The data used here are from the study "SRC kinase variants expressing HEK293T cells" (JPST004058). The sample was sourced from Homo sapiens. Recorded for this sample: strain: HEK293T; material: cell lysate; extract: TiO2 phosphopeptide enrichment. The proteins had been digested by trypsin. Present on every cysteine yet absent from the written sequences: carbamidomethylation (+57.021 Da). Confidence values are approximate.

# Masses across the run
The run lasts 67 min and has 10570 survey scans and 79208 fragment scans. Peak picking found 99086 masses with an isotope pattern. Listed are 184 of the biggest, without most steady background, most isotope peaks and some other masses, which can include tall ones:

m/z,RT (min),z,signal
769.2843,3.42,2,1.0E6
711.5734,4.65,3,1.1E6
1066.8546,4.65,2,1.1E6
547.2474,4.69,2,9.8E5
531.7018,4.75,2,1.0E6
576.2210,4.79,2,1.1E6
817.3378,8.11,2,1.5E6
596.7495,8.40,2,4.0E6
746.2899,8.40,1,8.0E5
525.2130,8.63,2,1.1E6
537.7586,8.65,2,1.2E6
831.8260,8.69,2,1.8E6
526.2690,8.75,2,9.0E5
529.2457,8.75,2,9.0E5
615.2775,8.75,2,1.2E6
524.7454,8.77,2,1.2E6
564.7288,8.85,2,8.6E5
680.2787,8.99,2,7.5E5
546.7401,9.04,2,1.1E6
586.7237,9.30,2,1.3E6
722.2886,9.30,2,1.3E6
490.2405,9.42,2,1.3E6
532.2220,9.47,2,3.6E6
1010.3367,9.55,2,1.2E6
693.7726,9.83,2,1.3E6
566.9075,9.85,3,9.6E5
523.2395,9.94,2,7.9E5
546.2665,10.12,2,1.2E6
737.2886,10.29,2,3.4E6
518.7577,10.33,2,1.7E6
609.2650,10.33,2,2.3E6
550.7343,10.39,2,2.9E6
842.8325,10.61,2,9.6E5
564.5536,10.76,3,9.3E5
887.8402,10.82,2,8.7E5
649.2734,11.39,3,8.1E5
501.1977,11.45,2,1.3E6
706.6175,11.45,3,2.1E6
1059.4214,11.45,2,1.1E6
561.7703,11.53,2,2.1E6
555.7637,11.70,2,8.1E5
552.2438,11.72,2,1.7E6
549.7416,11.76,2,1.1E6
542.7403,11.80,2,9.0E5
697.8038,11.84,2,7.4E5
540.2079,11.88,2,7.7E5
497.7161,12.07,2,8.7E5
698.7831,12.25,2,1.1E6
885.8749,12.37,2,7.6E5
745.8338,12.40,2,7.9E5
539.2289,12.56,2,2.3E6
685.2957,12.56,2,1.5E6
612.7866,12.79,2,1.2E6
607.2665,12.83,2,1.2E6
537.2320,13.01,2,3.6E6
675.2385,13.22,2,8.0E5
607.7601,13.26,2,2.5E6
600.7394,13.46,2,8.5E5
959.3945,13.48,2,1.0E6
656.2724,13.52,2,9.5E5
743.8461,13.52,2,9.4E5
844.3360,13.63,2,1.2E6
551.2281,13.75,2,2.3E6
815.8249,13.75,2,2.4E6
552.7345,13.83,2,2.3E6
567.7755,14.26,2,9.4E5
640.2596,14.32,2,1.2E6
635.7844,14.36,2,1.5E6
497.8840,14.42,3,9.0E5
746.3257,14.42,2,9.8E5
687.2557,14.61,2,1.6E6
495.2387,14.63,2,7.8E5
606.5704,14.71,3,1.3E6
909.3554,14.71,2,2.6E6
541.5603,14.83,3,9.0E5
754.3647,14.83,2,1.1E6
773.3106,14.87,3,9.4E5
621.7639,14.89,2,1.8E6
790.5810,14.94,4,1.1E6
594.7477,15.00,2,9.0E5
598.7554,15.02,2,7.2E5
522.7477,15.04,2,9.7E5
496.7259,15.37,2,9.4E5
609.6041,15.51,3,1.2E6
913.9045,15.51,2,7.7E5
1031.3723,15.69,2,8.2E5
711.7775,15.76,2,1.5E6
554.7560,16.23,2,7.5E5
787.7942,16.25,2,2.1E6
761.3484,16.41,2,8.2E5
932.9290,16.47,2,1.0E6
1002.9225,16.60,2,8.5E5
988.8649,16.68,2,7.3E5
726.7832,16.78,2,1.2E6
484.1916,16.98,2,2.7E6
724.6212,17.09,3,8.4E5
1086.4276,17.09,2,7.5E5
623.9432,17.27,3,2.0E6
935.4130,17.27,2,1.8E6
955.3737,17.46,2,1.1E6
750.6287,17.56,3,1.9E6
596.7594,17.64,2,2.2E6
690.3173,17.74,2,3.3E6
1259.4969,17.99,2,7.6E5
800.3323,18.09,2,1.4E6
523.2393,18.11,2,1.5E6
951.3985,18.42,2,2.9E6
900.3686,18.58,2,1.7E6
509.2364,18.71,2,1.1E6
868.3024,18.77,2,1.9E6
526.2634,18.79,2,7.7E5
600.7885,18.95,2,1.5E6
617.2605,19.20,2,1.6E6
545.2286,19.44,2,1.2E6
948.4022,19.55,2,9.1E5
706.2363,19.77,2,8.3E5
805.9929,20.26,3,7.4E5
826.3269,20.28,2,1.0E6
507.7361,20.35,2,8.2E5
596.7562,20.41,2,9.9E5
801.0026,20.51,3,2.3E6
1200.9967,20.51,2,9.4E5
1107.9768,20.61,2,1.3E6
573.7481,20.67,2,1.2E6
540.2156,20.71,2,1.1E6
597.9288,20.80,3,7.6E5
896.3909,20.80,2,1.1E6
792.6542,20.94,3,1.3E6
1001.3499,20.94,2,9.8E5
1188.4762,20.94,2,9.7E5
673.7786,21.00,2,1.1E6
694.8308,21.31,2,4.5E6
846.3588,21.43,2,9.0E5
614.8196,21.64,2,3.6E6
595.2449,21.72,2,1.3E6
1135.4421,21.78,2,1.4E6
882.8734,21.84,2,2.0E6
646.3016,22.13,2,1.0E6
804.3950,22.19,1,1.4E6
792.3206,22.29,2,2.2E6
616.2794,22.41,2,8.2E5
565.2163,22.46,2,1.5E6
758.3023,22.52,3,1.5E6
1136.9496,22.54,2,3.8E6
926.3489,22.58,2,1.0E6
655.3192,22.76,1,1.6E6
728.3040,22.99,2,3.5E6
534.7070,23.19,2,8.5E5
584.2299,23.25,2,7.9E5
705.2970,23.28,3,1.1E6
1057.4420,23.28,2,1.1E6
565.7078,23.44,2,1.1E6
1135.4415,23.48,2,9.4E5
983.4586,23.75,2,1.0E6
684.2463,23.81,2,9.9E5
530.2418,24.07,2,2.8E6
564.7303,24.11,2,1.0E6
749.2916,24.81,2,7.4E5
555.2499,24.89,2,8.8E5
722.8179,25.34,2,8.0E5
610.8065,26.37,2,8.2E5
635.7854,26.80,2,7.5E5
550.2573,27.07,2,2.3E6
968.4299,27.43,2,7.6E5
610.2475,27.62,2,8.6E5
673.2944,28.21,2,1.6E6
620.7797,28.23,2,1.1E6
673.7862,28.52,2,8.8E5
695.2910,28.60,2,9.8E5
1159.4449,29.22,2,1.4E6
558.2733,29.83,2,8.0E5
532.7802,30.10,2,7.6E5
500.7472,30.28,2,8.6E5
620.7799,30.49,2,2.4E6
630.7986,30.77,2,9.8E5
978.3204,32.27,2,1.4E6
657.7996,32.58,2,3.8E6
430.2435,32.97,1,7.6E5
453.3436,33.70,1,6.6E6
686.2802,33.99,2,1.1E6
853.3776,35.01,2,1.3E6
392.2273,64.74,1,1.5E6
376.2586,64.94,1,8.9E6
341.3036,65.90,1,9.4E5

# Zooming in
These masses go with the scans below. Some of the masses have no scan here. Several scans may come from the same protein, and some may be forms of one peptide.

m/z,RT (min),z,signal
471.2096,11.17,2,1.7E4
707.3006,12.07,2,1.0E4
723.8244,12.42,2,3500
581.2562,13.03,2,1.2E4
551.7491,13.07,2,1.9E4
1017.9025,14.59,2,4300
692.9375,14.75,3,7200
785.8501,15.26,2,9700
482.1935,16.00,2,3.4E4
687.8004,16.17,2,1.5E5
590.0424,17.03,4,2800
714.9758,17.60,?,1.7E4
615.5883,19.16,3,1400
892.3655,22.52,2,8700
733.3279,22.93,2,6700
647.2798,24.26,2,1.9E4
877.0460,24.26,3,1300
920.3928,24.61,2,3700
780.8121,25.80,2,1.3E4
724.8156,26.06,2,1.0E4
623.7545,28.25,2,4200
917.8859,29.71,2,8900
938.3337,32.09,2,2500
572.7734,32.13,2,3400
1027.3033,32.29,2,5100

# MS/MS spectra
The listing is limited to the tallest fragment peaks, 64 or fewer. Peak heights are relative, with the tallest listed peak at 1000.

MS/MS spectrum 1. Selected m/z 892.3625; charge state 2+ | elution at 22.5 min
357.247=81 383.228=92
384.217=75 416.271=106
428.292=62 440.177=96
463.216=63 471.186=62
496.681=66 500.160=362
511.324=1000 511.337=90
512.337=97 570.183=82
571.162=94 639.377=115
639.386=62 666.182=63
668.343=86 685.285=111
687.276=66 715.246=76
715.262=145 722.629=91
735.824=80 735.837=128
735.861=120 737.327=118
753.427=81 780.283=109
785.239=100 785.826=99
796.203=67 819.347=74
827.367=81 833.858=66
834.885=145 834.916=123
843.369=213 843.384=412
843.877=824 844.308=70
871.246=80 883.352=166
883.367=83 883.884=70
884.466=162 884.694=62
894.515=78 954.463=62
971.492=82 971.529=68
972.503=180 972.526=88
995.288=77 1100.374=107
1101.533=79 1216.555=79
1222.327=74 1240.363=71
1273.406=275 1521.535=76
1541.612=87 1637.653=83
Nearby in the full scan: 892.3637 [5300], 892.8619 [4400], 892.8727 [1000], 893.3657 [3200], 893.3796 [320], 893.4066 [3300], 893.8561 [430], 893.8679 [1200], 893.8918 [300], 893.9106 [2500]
Putative IDs:
1. SQS(ph)GEDESMNQPGPIK [65%]
2. S(ph)QSGEDESMNQPGPIK [30%]
Peak labels, assuming the first: y3 = 357.247; b5-H3PO4 = 471.186; y5 = 511.324; y6 = 639.386; b6-H2O = 666.182; b7-H3PO4 = 715.246; y14-H3PO4 2+ = 735.824; y7 = 753.427; b7-NH3 = 796.203; precursor-H3PO4 2+ = 843.369; precursor-H2O 2+ = 883.352; y8 = 884.466; y9-NH3 = 954.463; y9 = 971.492; b11 = 1273.406

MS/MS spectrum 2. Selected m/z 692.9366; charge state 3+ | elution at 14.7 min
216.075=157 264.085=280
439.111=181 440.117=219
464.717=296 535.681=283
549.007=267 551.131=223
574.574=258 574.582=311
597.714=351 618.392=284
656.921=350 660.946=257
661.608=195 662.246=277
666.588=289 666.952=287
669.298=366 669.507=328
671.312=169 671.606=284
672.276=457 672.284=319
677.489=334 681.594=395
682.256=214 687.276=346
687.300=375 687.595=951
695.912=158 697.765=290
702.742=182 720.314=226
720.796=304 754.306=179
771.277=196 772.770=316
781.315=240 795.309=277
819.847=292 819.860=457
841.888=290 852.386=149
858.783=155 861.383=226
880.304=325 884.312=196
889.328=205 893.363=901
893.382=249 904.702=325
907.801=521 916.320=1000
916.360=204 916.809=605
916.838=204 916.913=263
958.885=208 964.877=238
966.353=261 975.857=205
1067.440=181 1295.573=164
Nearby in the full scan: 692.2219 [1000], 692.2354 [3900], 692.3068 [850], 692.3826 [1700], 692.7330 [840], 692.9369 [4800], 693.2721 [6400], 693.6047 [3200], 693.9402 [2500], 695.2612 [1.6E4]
Putative IDs:
1. CMM(ox)AQYNRHDS(ph)PEDVK [85%]
2. something else [15%]
Peak labels: a2 = 264.085; b3 = 439.111; b10 2+ = 662.246; y11-H3PO4 2+ = 671.312; precursor-CH4SO 3+ = 671.606; y11 2+ = 720.314; y6 = 754.306; y13 2+ = 819.847; y14 2+ = 893.363; b14-NH3 2+ = 907.801; b14 2+ = 916.320; y15 2+ = 958.885

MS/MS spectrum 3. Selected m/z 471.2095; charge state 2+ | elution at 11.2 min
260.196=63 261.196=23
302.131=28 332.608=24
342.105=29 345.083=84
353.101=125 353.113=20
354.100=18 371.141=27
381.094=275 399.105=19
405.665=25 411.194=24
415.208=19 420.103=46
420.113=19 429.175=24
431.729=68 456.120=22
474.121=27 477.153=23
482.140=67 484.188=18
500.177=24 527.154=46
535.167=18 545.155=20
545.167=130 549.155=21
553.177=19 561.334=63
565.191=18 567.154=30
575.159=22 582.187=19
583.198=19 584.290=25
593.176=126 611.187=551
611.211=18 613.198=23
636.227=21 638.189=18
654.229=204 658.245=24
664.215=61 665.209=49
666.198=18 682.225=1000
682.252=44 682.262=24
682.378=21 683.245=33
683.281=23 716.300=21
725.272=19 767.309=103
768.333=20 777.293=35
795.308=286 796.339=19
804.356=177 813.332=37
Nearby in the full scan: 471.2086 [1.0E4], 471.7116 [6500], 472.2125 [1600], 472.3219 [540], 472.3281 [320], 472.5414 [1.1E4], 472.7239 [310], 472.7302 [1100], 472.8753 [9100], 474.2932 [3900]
Putative IDs:
1. HY(ph)TEAIK [99%]
Peak labels: y2 = 260.196; b5-H2O 2+ = 332.608; internal Y(ph)T = 345.083; a2 = 353.101; b2 = 381.094; b3 = 482.140; internal Y(ph)TEA = 545.167; y5 = 561.334; b4-H2O = 593.176; b4 = 611.187; a5 = 654.229; b5-H2O = 664.215; b5 = 682.225; a6 = 767.309; b6-H2O = 777.293; b6 = 795.308; y6 = 804.356

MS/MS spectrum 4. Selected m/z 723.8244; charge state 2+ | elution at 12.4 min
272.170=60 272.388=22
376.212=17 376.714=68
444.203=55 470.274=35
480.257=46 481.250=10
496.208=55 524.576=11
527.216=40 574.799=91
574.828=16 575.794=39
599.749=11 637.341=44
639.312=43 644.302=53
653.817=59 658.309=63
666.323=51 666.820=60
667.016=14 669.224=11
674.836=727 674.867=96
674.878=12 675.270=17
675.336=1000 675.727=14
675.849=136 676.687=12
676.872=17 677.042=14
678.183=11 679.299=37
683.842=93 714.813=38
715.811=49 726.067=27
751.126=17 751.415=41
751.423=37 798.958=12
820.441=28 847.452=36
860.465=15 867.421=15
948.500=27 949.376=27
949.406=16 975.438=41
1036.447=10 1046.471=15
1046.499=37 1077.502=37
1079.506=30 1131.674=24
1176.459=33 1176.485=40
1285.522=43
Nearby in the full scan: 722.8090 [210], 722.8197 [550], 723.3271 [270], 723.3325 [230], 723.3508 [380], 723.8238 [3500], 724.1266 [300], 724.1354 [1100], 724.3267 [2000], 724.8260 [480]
Putative IDs: unknown

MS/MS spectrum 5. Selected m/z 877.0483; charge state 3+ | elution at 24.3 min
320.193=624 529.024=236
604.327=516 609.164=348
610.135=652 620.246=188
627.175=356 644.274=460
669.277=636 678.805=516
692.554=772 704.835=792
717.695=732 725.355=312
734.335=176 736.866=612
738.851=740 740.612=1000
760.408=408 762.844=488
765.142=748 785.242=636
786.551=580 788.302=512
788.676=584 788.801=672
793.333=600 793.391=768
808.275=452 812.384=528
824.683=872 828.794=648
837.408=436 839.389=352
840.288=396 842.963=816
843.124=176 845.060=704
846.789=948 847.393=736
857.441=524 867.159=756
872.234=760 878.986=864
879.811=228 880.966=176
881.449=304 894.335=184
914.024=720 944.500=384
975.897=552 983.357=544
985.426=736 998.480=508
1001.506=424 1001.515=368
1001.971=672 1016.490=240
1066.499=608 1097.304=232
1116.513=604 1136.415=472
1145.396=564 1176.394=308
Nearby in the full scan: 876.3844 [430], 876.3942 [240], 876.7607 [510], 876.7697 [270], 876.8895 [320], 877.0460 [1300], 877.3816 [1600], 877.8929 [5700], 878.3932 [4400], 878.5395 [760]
Putative IDs:
1. ASS(ph)DGEGTMSRPASVDGSPVSPSTNR [50%]
2. AS(ph)SDGEGTMSRPASVDGSPVSPSTNR [40%]
Peak labels, assuming the first: b6-H2O = 609.164; b6 = 627.175; y7 = 760.408; b8 = 785.242; y8 = 857.441; b20-H2O 2+ = 975.897; y10 = 1001.506; y20 2+ = 1001.971; y21 2+ = 1066.499; y11 = 1116.513

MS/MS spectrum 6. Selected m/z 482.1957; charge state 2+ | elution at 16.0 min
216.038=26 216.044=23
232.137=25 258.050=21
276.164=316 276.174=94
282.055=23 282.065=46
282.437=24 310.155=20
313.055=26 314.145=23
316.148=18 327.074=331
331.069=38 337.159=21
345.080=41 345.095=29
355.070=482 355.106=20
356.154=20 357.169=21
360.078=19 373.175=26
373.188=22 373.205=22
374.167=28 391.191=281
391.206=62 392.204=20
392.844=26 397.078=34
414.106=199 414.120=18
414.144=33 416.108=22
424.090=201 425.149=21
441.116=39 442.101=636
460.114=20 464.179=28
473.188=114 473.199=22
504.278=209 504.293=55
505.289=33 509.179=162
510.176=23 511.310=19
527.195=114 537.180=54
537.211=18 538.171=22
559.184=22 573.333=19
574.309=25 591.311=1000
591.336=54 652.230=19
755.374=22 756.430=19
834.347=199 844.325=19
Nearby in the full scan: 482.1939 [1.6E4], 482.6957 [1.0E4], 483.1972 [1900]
Putative IDs:
1. EY(ph)SLDTR [99%]
Peak labels: imm. Y(ph) = 216.044; y2 = 276.164; internal SLD = 316.148; internal Y(ph)S = 331.069; a2 = 345.080; b2-H2O = 355.070; y3-H2O = 373.188; y3-NH3 = 374.167; y3 = 391.191; b3-H2O = 442.101; b3 = 460.114; precursor-H2O 2+ = 473.188; y4 = 504.278; internal Y(ph)SLD = 559.184; y5 = 591.311; y6 = 834.347

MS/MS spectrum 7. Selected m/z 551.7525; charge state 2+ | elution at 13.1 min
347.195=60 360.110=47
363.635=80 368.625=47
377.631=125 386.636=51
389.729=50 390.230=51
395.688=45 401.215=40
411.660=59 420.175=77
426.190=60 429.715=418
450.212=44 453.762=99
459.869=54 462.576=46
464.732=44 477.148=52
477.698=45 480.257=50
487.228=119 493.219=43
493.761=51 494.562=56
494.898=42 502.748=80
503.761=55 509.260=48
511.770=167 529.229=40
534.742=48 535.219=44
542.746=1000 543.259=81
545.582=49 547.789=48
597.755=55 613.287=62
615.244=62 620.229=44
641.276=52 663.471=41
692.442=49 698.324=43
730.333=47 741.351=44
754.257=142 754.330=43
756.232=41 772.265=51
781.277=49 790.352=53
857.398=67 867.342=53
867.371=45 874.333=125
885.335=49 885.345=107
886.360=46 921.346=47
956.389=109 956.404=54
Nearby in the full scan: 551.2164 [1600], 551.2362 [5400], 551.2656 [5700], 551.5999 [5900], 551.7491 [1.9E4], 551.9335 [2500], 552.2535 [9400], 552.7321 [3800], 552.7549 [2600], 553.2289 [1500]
Putative IDs:
1. EDY(ph)RQIAK [95%]
Peak labels: b5-H2O 2+ = 377.631; b5 2+ = 386.636; y6 2+ = 429.715; y7 2+ = 487.228; precursor-H2O 2+ = 542.746; internal Y(ph)RQI = 641.276; b5-H2O = 754.257; b5 = 772.265; b6-H2O = 867.342; b6 = 885.345; b7 = 956.389

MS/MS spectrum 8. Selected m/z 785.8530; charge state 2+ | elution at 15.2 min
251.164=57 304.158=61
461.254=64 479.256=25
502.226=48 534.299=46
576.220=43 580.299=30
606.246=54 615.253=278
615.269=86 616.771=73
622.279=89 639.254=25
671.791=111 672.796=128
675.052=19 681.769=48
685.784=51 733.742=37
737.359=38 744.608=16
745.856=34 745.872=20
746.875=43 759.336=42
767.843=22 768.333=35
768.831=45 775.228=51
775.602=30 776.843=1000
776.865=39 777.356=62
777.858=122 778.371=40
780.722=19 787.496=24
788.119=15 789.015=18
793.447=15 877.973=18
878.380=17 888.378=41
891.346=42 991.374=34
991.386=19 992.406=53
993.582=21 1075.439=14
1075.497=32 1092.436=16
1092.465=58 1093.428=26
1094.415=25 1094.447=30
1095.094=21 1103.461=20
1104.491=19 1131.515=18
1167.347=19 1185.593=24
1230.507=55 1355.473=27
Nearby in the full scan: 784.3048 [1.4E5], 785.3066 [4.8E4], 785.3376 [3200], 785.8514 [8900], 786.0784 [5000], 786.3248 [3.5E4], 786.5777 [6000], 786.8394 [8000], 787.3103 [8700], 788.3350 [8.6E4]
Putative IDs:
1. EVLHTTY(ph)QSQER [55%]
2. EVLHTT(ph)YQSQER [20%]
3. EVLHTTYQS(ph)QER [10%]
Peak labels, assuming the first: y2 = 304.158; b4-H2O = 461.254; b4 = 479.256; y4-NH3 = 502.226; b5 = 580.299; y9-H2O 2+ = 606.246; y9 2+ = 615.253; y10 2+ = 671.791; precursor-H2O 2+ = 776.843; y7 = 991.386; y8 = 1092.436

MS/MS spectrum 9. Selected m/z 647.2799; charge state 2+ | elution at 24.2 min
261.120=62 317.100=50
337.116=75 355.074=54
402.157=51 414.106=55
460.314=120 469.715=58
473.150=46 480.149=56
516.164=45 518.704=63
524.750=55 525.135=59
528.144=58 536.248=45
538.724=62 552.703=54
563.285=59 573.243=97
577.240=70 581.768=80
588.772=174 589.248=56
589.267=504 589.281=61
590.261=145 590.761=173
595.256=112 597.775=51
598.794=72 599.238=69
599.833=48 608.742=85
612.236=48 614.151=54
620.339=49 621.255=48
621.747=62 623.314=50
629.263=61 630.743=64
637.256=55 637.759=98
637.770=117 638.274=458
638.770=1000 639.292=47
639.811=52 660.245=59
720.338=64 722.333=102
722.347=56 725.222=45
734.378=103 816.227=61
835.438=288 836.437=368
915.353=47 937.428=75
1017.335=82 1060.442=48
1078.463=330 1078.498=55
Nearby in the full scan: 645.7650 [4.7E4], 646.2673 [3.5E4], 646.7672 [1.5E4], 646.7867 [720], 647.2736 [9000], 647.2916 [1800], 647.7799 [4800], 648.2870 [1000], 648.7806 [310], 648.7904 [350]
Putative IDs:
1. NTY(ph)TNCSLIK [98%]
Peak labels: y4 = 460.314; y9 2+ = 590.261; y9 2+ iso1 = 590.761; y5 = 620.339; precursor-H2O 2+ = 638.274; precursor-NH3 2+ = 638.770; y6 = 734.378; b6-H2O = 816.227; y7 = 835.438; b8-NH3 = 1017.335; y8-H2O = 1060.442; y8 = 1078.463

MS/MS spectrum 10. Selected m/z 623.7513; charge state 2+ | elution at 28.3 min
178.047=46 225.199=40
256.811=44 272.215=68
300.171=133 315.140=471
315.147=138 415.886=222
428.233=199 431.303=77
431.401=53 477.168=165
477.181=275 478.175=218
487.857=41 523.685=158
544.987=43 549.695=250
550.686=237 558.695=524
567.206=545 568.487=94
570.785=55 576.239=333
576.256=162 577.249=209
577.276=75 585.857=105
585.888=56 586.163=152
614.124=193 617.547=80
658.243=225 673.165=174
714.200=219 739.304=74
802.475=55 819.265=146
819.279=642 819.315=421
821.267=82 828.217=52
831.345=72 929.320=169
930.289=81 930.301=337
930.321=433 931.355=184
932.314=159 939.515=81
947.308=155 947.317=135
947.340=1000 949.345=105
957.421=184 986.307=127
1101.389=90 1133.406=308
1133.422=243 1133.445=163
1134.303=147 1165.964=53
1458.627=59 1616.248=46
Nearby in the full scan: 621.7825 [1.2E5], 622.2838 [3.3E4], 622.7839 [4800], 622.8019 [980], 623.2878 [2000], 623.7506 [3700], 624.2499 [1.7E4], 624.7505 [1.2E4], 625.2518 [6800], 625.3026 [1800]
Putative IDs:
1. IWQY(ph)VY(ph)SK [98%]
Peak labels: b2 = 300.171; b3 = 428.233; y3 = 477.181; y7-NH3 2+ = 558.695; y7 2+ = 567.206; y4 = 576.239; internal Y(ph)VY(ph)S = 673.165; internal QY(ph)VY(ph) = 714.200; y5 = 819.279; y6-H2O = 929.320; y6-NH3 = 930.301; y6 = 947.340; y7 = 1133.406

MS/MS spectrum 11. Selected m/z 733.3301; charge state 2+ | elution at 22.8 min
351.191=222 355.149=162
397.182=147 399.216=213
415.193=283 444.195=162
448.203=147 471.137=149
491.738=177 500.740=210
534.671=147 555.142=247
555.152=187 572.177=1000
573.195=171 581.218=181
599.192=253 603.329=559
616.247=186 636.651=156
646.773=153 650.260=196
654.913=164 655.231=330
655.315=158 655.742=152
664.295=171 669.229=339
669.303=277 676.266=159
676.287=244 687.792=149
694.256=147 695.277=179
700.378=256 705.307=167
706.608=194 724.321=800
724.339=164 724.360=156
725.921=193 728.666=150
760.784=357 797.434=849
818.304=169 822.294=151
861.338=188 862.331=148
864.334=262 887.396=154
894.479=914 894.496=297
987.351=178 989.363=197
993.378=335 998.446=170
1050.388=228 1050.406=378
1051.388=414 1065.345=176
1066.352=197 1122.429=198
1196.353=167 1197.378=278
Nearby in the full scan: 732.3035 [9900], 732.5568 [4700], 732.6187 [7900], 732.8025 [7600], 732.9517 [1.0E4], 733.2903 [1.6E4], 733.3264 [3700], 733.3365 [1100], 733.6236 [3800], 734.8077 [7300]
Putative IDs:
1. QAY(ph)EPPPPPAYR [90%]
Peak labels: y7 2+ = 399.216; b4-NH3 = 555.152; b4 = 572.177; y5 = 603.329; b5 = 669.229; y11 2+ = 669.303; y6 = 700.378; precursor-H2O 2+ = 724.321; y7 = 797.434; y8 = 894.479

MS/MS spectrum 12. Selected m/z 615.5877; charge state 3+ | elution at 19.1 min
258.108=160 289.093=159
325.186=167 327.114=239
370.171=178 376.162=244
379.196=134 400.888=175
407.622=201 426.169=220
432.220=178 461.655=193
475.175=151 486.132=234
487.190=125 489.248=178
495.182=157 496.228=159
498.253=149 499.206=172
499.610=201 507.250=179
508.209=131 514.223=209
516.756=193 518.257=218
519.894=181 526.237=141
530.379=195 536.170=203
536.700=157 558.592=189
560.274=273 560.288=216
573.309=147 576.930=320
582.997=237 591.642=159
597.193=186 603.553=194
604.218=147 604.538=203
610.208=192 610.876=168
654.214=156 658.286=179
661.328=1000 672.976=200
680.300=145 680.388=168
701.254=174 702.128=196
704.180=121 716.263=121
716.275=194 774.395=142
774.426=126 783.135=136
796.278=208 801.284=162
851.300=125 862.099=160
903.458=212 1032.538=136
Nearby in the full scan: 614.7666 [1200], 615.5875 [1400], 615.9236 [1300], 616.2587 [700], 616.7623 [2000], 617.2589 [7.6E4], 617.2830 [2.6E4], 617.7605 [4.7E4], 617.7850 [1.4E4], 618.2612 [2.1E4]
Putative IDs:
1. T(ph)ASQEGCQELTQEQR [50%]
2. TAS(ph)QEGCQELTQEQR [45%]
Peak labels, assuming the first: b4-H3PO4 = 370.171; y6-NH3 2+ = 379.196; y3 = 432.220; y8-H2O 2+ = 507.250; y4 = 560.274; b5 = 597.193; b6 = 654.214; y5 = 661.328; y11-H2O 2+ = 680.300; b7-H3PO4 = 716.263; y7 = 903.458

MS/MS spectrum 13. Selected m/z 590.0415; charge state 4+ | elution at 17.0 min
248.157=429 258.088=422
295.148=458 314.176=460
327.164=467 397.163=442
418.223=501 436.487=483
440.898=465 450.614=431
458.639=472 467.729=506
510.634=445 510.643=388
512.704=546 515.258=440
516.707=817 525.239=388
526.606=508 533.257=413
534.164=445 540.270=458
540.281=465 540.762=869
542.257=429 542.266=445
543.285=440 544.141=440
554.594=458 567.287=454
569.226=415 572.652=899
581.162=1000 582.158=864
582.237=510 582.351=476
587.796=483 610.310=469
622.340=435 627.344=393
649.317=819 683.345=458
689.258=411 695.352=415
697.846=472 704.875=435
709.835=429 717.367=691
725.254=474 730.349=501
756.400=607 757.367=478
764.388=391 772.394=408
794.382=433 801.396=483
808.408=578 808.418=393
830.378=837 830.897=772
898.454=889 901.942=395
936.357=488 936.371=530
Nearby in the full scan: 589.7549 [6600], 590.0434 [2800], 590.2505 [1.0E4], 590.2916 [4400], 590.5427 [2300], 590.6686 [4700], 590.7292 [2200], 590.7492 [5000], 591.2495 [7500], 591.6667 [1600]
Putative IDs:
1. TKPTQAAGPSS(ph)PQKPPTPEETK [60%]
2. TKPTQAAGPS(ph)SPQKPPTPEETK [25%]
Peak labels, assuming the first: y2 = 248.157; b6 2+ = 314.176; b9-NH3 2+ = 418.223; b6-NH3 = 610.310; b6 = 627.344; y12 2+ = 709.835; b14 2+ = 730.349; y7 = 801.396; y15 2+ = 830.378; y8 = 898.454

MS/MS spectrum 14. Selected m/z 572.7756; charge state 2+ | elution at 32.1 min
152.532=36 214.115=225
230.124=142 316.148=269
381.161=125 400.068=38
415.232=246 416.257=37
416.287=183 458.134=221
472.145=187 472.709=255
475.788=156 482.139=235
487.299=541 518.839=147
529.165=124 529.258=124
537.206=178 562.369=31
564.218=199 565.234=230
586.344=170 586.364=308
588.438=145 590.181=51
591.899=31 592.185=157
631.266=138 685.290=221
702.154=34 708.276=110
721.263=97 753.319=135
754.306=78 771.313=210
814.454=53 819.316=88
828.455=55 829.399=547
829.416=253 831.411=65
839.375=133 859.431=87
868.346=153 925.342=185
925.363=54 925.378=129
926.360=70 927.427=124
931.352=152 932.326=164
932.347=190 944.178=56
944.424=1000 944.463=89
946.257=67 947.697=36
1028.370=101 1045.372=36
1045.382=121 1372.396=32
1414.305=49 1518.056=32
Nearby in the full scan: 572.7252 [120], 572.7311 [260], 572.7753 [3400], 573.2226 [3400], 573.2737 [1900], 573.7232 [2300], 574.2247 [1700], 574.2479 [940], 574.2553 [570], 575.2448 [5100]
Putative IDs:
1. SLDY(ph)VAQLR [99%]
Peak labels: b3 = 316.148; y3 = 416.257; internal DY(ph)V = 458.134; internal LDY(ph) = 472.145; y7 2+ = 472.709; y4 = 487.299; internal DY(ph)VA = 529.165; y8 2+ = 529.258; y5 = 586.364; y6 = 829.399; y7 = 944.424

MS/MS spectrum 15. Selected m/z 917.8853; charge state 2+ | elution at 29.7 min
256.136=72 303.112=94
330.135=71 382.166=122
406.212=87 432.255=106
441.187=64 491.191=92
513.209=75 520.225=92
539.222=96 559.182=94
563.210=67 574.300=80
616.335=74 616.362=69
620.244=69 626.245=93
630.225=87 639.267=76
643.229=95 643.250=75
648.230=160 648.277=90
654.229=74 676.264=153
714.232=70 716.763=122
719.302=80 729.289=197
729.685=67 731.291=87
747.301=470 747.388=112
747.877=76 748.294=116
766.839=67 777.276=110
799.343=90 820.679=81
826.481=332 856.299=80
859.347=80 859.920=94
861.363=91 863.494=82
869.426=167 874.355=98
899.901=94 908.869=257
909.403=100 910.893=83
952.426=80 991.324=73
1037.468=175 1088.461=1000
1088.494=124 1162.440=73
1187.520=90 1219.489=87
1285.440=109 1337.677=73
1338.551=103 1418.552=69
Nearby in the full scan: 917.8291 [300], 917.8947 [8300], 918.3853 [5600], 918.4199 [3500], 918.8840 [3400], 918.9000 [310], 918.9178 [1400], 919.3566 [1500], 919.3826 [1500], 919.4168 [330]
Putative IDs:
1. ACASEEVPTLTY(ph)EER [75%]
2. ACASEEVPTLT(ph)YEER [10%]
Peak labels, assuming the first: b3 = 303.112; b6-H2O = 630.225; b6 = 648.230; a7 = 719.302; b7-H2O = 729.289; b7 = 747.301; y12 2+ = 766.839; y5 = 777.276; precursor-H2O 2+ = 908.869; y8 = 1088.461; y9 = 1187.520

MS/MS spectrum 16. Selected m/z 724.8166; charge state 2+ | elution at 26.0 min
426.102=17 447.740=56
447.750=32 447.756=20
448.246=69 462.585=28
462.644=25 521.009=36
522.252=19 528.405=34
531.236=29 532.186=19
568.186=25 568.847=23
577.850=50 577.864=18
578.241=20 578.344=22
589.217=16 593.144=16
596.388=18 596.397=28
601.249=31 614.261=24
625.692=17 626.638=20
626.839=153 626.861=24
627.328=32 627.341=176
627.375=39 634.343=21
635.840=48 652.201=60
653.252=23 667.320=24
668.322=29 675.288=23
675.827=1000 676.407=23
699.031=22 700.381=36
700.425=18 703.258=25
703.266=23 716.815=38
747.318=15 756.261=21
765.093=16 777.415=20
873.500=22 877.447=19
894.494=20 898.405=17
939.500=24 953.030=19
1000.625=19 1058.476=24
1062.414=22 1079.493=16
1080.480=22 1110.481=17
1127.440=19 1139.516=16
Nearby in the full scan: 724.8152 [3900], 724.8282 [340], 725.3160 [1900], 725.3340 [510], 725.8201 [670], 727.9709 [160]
Against scan 11, this peptide measures about 17.03 Da lighter. Shared peaks include that scan's y6 and y8. Moved by the same mass: that scan's b5 to 652.201.
Putative IDs:
1. (pyro)-QAY(ph)EPPPPPAYR [90%]
Peak labels: b3 = 426.102; y8 2+ = 447.750; b5 = 652.201; precursor-H3PO4 2+ = 675.827; y6 = 700.381; y8-NH3 = 877.447; y8 = 894.494

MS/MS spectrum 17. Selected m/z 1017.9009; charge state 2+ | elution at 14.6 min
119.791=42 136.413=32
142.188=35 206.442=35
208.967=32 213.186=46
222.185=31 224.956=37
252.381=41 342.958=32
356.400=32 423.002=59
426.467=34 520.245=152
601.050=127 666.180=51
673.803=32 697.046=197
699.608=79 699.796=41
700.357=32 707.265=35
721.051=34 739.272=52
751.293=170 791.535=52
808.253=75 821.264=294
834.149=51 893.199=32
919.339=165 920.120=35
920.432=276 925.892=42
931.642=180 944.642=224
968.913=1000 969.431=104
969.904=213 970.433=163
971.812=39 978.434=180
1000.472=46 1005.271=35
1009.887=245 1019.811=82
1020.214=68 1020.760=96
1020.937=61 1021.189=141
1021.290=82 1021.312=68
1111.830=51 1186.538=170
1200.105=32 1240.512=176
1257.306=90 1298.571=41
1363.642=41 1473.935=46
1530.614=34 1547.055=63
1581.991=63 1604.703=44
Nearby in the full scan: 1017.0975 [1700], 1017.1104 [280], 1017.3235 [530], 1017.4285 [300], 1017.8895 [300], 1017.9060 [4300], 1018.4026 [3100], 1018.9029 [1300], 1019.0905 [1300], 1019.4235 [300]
Putative IDs: none found

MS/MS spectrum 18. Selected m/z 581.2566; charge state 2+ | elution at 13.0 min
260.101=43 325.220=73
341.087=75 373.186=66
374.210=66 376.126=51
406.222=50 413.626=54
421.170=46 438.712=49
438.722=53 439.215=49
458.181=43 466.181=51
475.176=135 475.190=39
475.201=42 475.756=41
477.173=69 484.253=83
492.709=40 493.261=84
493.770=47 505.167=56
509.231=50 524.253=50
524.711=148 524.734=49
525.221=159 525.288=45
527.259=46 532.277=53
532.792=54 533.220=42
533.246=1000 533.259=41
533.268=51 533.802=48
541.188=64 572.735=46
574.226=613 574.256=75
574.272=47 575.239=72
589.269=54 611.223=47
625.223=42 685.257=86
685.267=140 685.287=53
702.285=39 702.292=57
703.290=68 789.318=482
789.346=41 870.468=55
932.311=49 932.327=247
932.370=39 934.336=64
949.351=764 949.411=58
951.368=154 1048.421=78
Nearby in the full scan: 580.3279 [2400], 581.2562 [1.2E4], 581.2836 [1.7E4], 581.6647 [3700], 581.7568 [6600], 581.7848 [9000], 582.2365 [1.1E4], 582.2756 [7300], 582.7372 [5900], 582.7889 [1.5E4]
Putative IDs:
1. IVCSQPY(ph)SK [99%]
Peak labels: internal PY(ph) = 341.087; b3 = 373.186; internal CSQ = 376.126; y7 2+ = 475.176; y3 = 477.173; y8 2+ = 524.711; precursor-NH3 2+ = 572.735; y4 = 574.226; y5-NH3 = 685.257; y5 = 702.285; y6 = 789.318; y7-NH3 = 932.327; y7 = 949.351; y8 = 1048.421

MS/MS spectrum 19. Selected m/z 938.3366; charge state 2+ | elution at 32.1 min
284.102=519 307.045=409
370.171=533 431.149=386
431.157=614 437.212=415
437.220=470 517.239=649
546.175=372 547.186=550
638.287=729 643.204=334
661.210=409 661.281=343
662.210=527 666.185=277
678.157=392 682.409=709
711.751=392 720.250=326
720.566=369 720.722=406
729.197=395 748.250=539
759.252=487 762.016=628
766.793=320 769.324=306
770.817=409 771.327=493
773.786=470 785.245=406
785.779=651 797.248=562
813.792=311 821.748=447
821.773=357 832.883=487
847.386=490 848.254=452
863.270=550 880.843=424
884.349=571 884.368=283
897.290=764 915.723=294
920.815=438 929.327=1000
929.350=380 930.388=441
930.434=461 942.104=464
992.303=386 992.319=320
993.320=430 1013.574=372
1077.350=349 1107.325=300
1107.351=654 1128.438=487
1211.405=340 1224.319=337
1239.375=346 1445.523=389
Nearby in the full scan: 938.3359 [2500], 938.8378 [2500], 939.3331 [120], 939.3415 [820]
Putative IDs:
1. DWEDDSDEDMSNFDR [99%]
Peak labels: b2-H2O = 284.102; b3 = 431.157; y3 = 437.212; b4 = 546.175; y5 = 638.287; b5-H2O = 643.204; b5 = 661.210; a6 = 720.250; b6 = 748.250; y6 = 769.324; b7 = 863.270; y7 = 884.349; precursor-H2O 2+ = 929.327; b8 = 992.319; b9 = 1107.351; y9 = 1128.438; y12 = 1445.523

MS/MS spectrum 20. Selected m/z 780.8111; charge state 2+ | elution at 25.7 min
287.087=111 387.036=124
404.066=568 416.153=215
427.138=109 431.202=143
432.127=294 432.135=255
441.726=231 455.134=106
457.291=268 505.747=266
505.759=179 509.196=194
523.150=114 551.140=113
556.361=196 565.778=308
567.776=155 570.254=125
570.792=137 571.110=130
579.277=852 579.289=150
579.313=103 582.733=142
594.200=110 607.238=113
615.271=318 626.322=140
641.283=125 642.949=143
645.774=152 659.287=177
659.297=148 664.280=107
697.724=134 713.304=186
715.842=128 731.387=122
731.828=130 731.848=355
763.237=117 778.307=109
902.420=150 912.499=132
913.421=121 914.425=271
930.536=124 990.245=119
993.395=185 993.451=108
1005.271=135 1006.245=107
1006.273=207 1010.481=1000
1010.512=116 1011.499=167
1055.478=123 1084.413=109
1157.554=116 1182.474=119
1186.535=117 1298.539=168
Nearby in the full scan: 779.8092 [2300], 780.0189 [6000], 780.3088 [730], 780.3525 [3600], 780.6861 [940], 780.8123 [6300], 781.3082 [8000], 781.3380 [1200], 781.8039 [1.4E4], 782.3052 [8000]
Putative IDs:
1. Y(ph)CFPNY(ph)VGRPK [99%]
Peak labels: b2 = 404.066; internal PNY(ph) = 455.134; y4 = 457.291; y8 2+ = 505.747; a3 = 523.150; b3 = 551.140; y5 = 556.361; y9 2+ = 579.277; y10 2+ = 659.297; precursor-H3PO4 2+ = 731.828; y7 = 913.421; y8-NH3 = 993.451; b6 = 1005.271; y8 = 1010.481; y9 = 1157.554

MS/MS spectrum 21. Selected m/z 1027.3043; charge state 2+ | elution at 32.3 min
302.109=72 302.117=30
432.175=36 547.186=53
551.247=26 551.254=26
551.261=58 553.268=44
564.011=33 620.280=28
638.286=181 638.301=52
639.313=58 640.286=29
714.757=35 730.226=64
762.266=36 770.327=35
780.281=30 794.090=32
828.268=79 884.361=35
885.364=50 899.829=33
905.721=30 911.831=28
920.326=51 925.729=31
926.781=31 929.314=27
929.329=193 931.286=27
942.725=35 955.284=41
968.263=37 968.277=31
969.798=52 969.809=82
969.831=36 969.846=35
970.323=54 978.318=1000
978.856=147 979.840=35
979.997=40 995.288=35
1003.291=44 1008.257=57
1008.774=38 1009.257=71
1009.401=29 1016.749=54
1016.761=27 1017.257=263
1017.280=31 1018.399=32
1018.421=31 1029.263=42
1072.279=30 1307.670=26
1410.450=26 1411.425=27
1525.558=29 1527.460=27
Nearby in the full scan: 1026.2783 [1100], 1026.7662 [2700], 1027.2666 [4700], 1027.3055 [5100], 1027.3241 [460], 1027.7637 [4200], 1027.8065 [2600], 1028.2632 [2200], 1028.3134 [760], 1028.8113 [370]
Putative IDs:
1. DWEDDS(ph)DEDM(ox)S(ph)NFDR at M+2 [85%]
2. something else [15%]
Peak labels: b2 = 302.117; y4 = 551.261; y5-H3PO4 = 620.280; b6-H3PO4 = 730.226; precursor-H2O 2+ = 1017.280; b8 = 1072.279

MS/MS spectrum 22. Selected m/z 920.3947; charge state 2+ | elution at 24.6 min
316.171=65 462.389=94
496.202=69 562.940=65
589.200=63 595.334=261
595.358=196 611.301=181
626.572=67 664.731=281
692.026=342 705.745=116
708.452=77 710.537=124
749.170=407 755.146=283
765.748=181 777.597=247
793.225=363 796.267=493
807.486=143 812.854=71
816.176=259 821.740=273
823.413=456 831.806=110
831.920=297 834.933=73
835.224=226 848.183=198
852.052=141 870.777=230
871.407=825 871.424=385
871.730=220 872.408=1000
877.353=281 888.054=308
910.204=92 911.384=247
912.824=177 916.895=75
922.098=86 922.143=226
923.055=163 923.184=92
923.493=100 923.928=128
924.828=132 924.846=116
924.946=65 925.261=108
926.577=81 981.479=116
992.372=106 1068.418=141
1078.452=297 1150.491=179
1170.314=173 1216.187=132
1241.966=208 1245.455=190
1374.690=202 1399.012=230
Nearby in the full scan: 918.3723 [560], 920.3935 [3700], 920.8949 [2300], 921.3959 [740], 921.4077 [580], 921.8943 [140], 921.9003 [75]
Putative IDs:
1. S(ph)LSPLGGRDDS(ph)PVSHR [55%]
2. SLS(ph)PLGGRDDS(ph)PVSHR [30%]
Peak labels, assuming the first: y5 = 595.334; precursor-H3PO4 2+ = 871.407; y7 = 877.353; precursor-H2O 2+ = 911.384; y8 = 992.372; b10 = 1078.452; b11 = 1245.455; y13-H3PO4 = 1374.690

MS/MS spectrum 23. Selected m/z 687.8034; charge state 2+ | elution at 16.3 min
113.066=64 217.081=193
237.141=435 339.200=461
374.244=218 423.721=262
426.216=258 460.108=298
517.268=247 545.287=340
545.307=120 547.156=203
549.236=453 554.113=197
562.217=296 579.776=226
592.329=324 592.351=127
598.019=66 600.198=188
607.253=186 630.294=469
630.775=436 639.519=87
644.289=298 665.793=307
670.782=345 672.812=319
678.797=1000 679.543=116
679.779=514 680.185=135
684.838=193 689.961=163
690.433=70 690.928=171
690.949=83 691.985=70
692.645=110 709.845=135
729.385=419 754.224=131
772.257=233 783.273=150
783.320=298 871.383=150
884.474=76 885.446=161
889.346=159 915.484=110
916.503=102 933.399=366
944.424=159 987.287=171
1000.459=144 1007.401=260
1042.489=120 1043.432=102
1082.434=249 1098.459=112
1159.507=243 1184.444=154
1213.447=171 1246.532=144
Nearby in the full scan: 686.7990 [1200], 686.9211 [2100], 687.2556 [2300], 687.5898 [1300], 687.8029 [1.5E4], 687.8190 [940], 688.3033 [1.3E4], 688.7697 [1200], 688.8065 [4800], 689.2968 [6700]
Putative IDs:
1. SEY(ph)SVHSSLASK [90%]
Peak labels: b2 = 217.081; b3 = 460.108; b10-H2O 2+ = 562.217; y6 = 592.329; y11 2+ = 644.289; precursor-H2O 2+ = 678.797; y7 = 729.385; b6 = 783.273; y9 = 915.484

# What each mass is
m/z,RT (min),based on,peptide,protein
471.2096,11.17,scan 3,HY(ph)TEAIK,STIP1
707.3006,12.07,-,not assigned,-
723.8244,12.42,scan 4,not assigned,-
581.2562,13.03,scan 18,IVCSQPY(ph)SK,XRCC1
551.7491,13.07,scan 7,EDY(ph)RQIAK,STIP1
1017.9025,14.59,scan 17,not assigned,-
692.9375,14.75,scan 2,CMM(ox)AQYNRHDS(ph)PEDVK,STIP1
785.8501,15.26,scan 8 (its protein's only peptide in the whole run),EVLHTTY(ph)QSQER (site uncertain),NARF (rests on one peptide)
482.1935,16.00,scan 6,EY(ph)SLDTR,SKIC8
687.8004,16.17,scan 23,SEY(ph)SVHSSLASK,BUB1
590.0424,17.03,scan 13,TKPTQAAGPSS(ph)PQKPPTPEETK (site uncertain),XRCC1
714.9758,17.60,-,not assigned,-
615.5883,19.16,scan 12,T(ph)ASQEGCQELTQEQR (site uncertain),PEX1
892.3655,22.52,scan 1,SQS(ph)GEDESMNQPGPIK (site uncertain),PEX1
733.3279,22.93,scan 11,QAY(ph)EPPPPPAYR,TRIP6
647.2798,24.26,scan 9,NTY(ph)TNCSLIK,CDK8
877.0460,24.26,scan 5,ASS(ph)DGEGTMSRPASVDGSPVSPSTNR (site uncertain),IRS1
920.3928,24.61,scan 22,S(ph)LSPLGGRDDS(ph)PVSHR (site uncertain),CDK13
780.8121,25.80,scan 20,Y(ph)CFPNY(ph)VGRPK,ACTR1A (or a close relative)
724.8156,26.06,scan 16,(pyro)-QAY(ph)EPPPPPAYR,TRIP6
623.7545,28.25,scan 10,IWQY(ph)VY(ph)SK,ACTR1A (or a close relative)
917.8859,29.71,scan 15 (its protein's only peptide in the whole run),ACASEEVPTLTY(ph)EER (site uncertain),LZTR1 (rests on one peptide)
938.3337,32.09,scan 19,DWEDDSDEDMSNFDR,PTGES3
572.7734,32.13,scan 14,SLDY(ph)VAQLR,SETX
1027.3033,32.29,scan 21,DWEDDS(ph)DEDM(ox)S(ph)NFDR at M+2,PTGES3

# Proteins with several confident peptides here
- Scans 1 and 12: 2 peptides of Peroxisomal ATPase PEX1 (PEX1, O43933). These scans cover residues 1179-1193 and 1209-1224 of its 1283 residues.
- Scans 2, 3 and 7: 3 peptides of Stress-induced-phosphoprotein 1 (STIP1, P31948). These scans cover residues 294-301, 382-388 and 471-486 of its 543 residues.
- Scans 10 and 20: 2 peptides of Alpha-centractin (ACTR1A, P61163). These scans cover residues 33-43 and 89-96 of its 376 residues. Each could also come from a close relative.
- Scans 13 and 18: 2 peptides of DNA repair protein XRCC1 (XRCC1, P18887). These scans cover residues 130-138 and 437-458 of its 633 residues.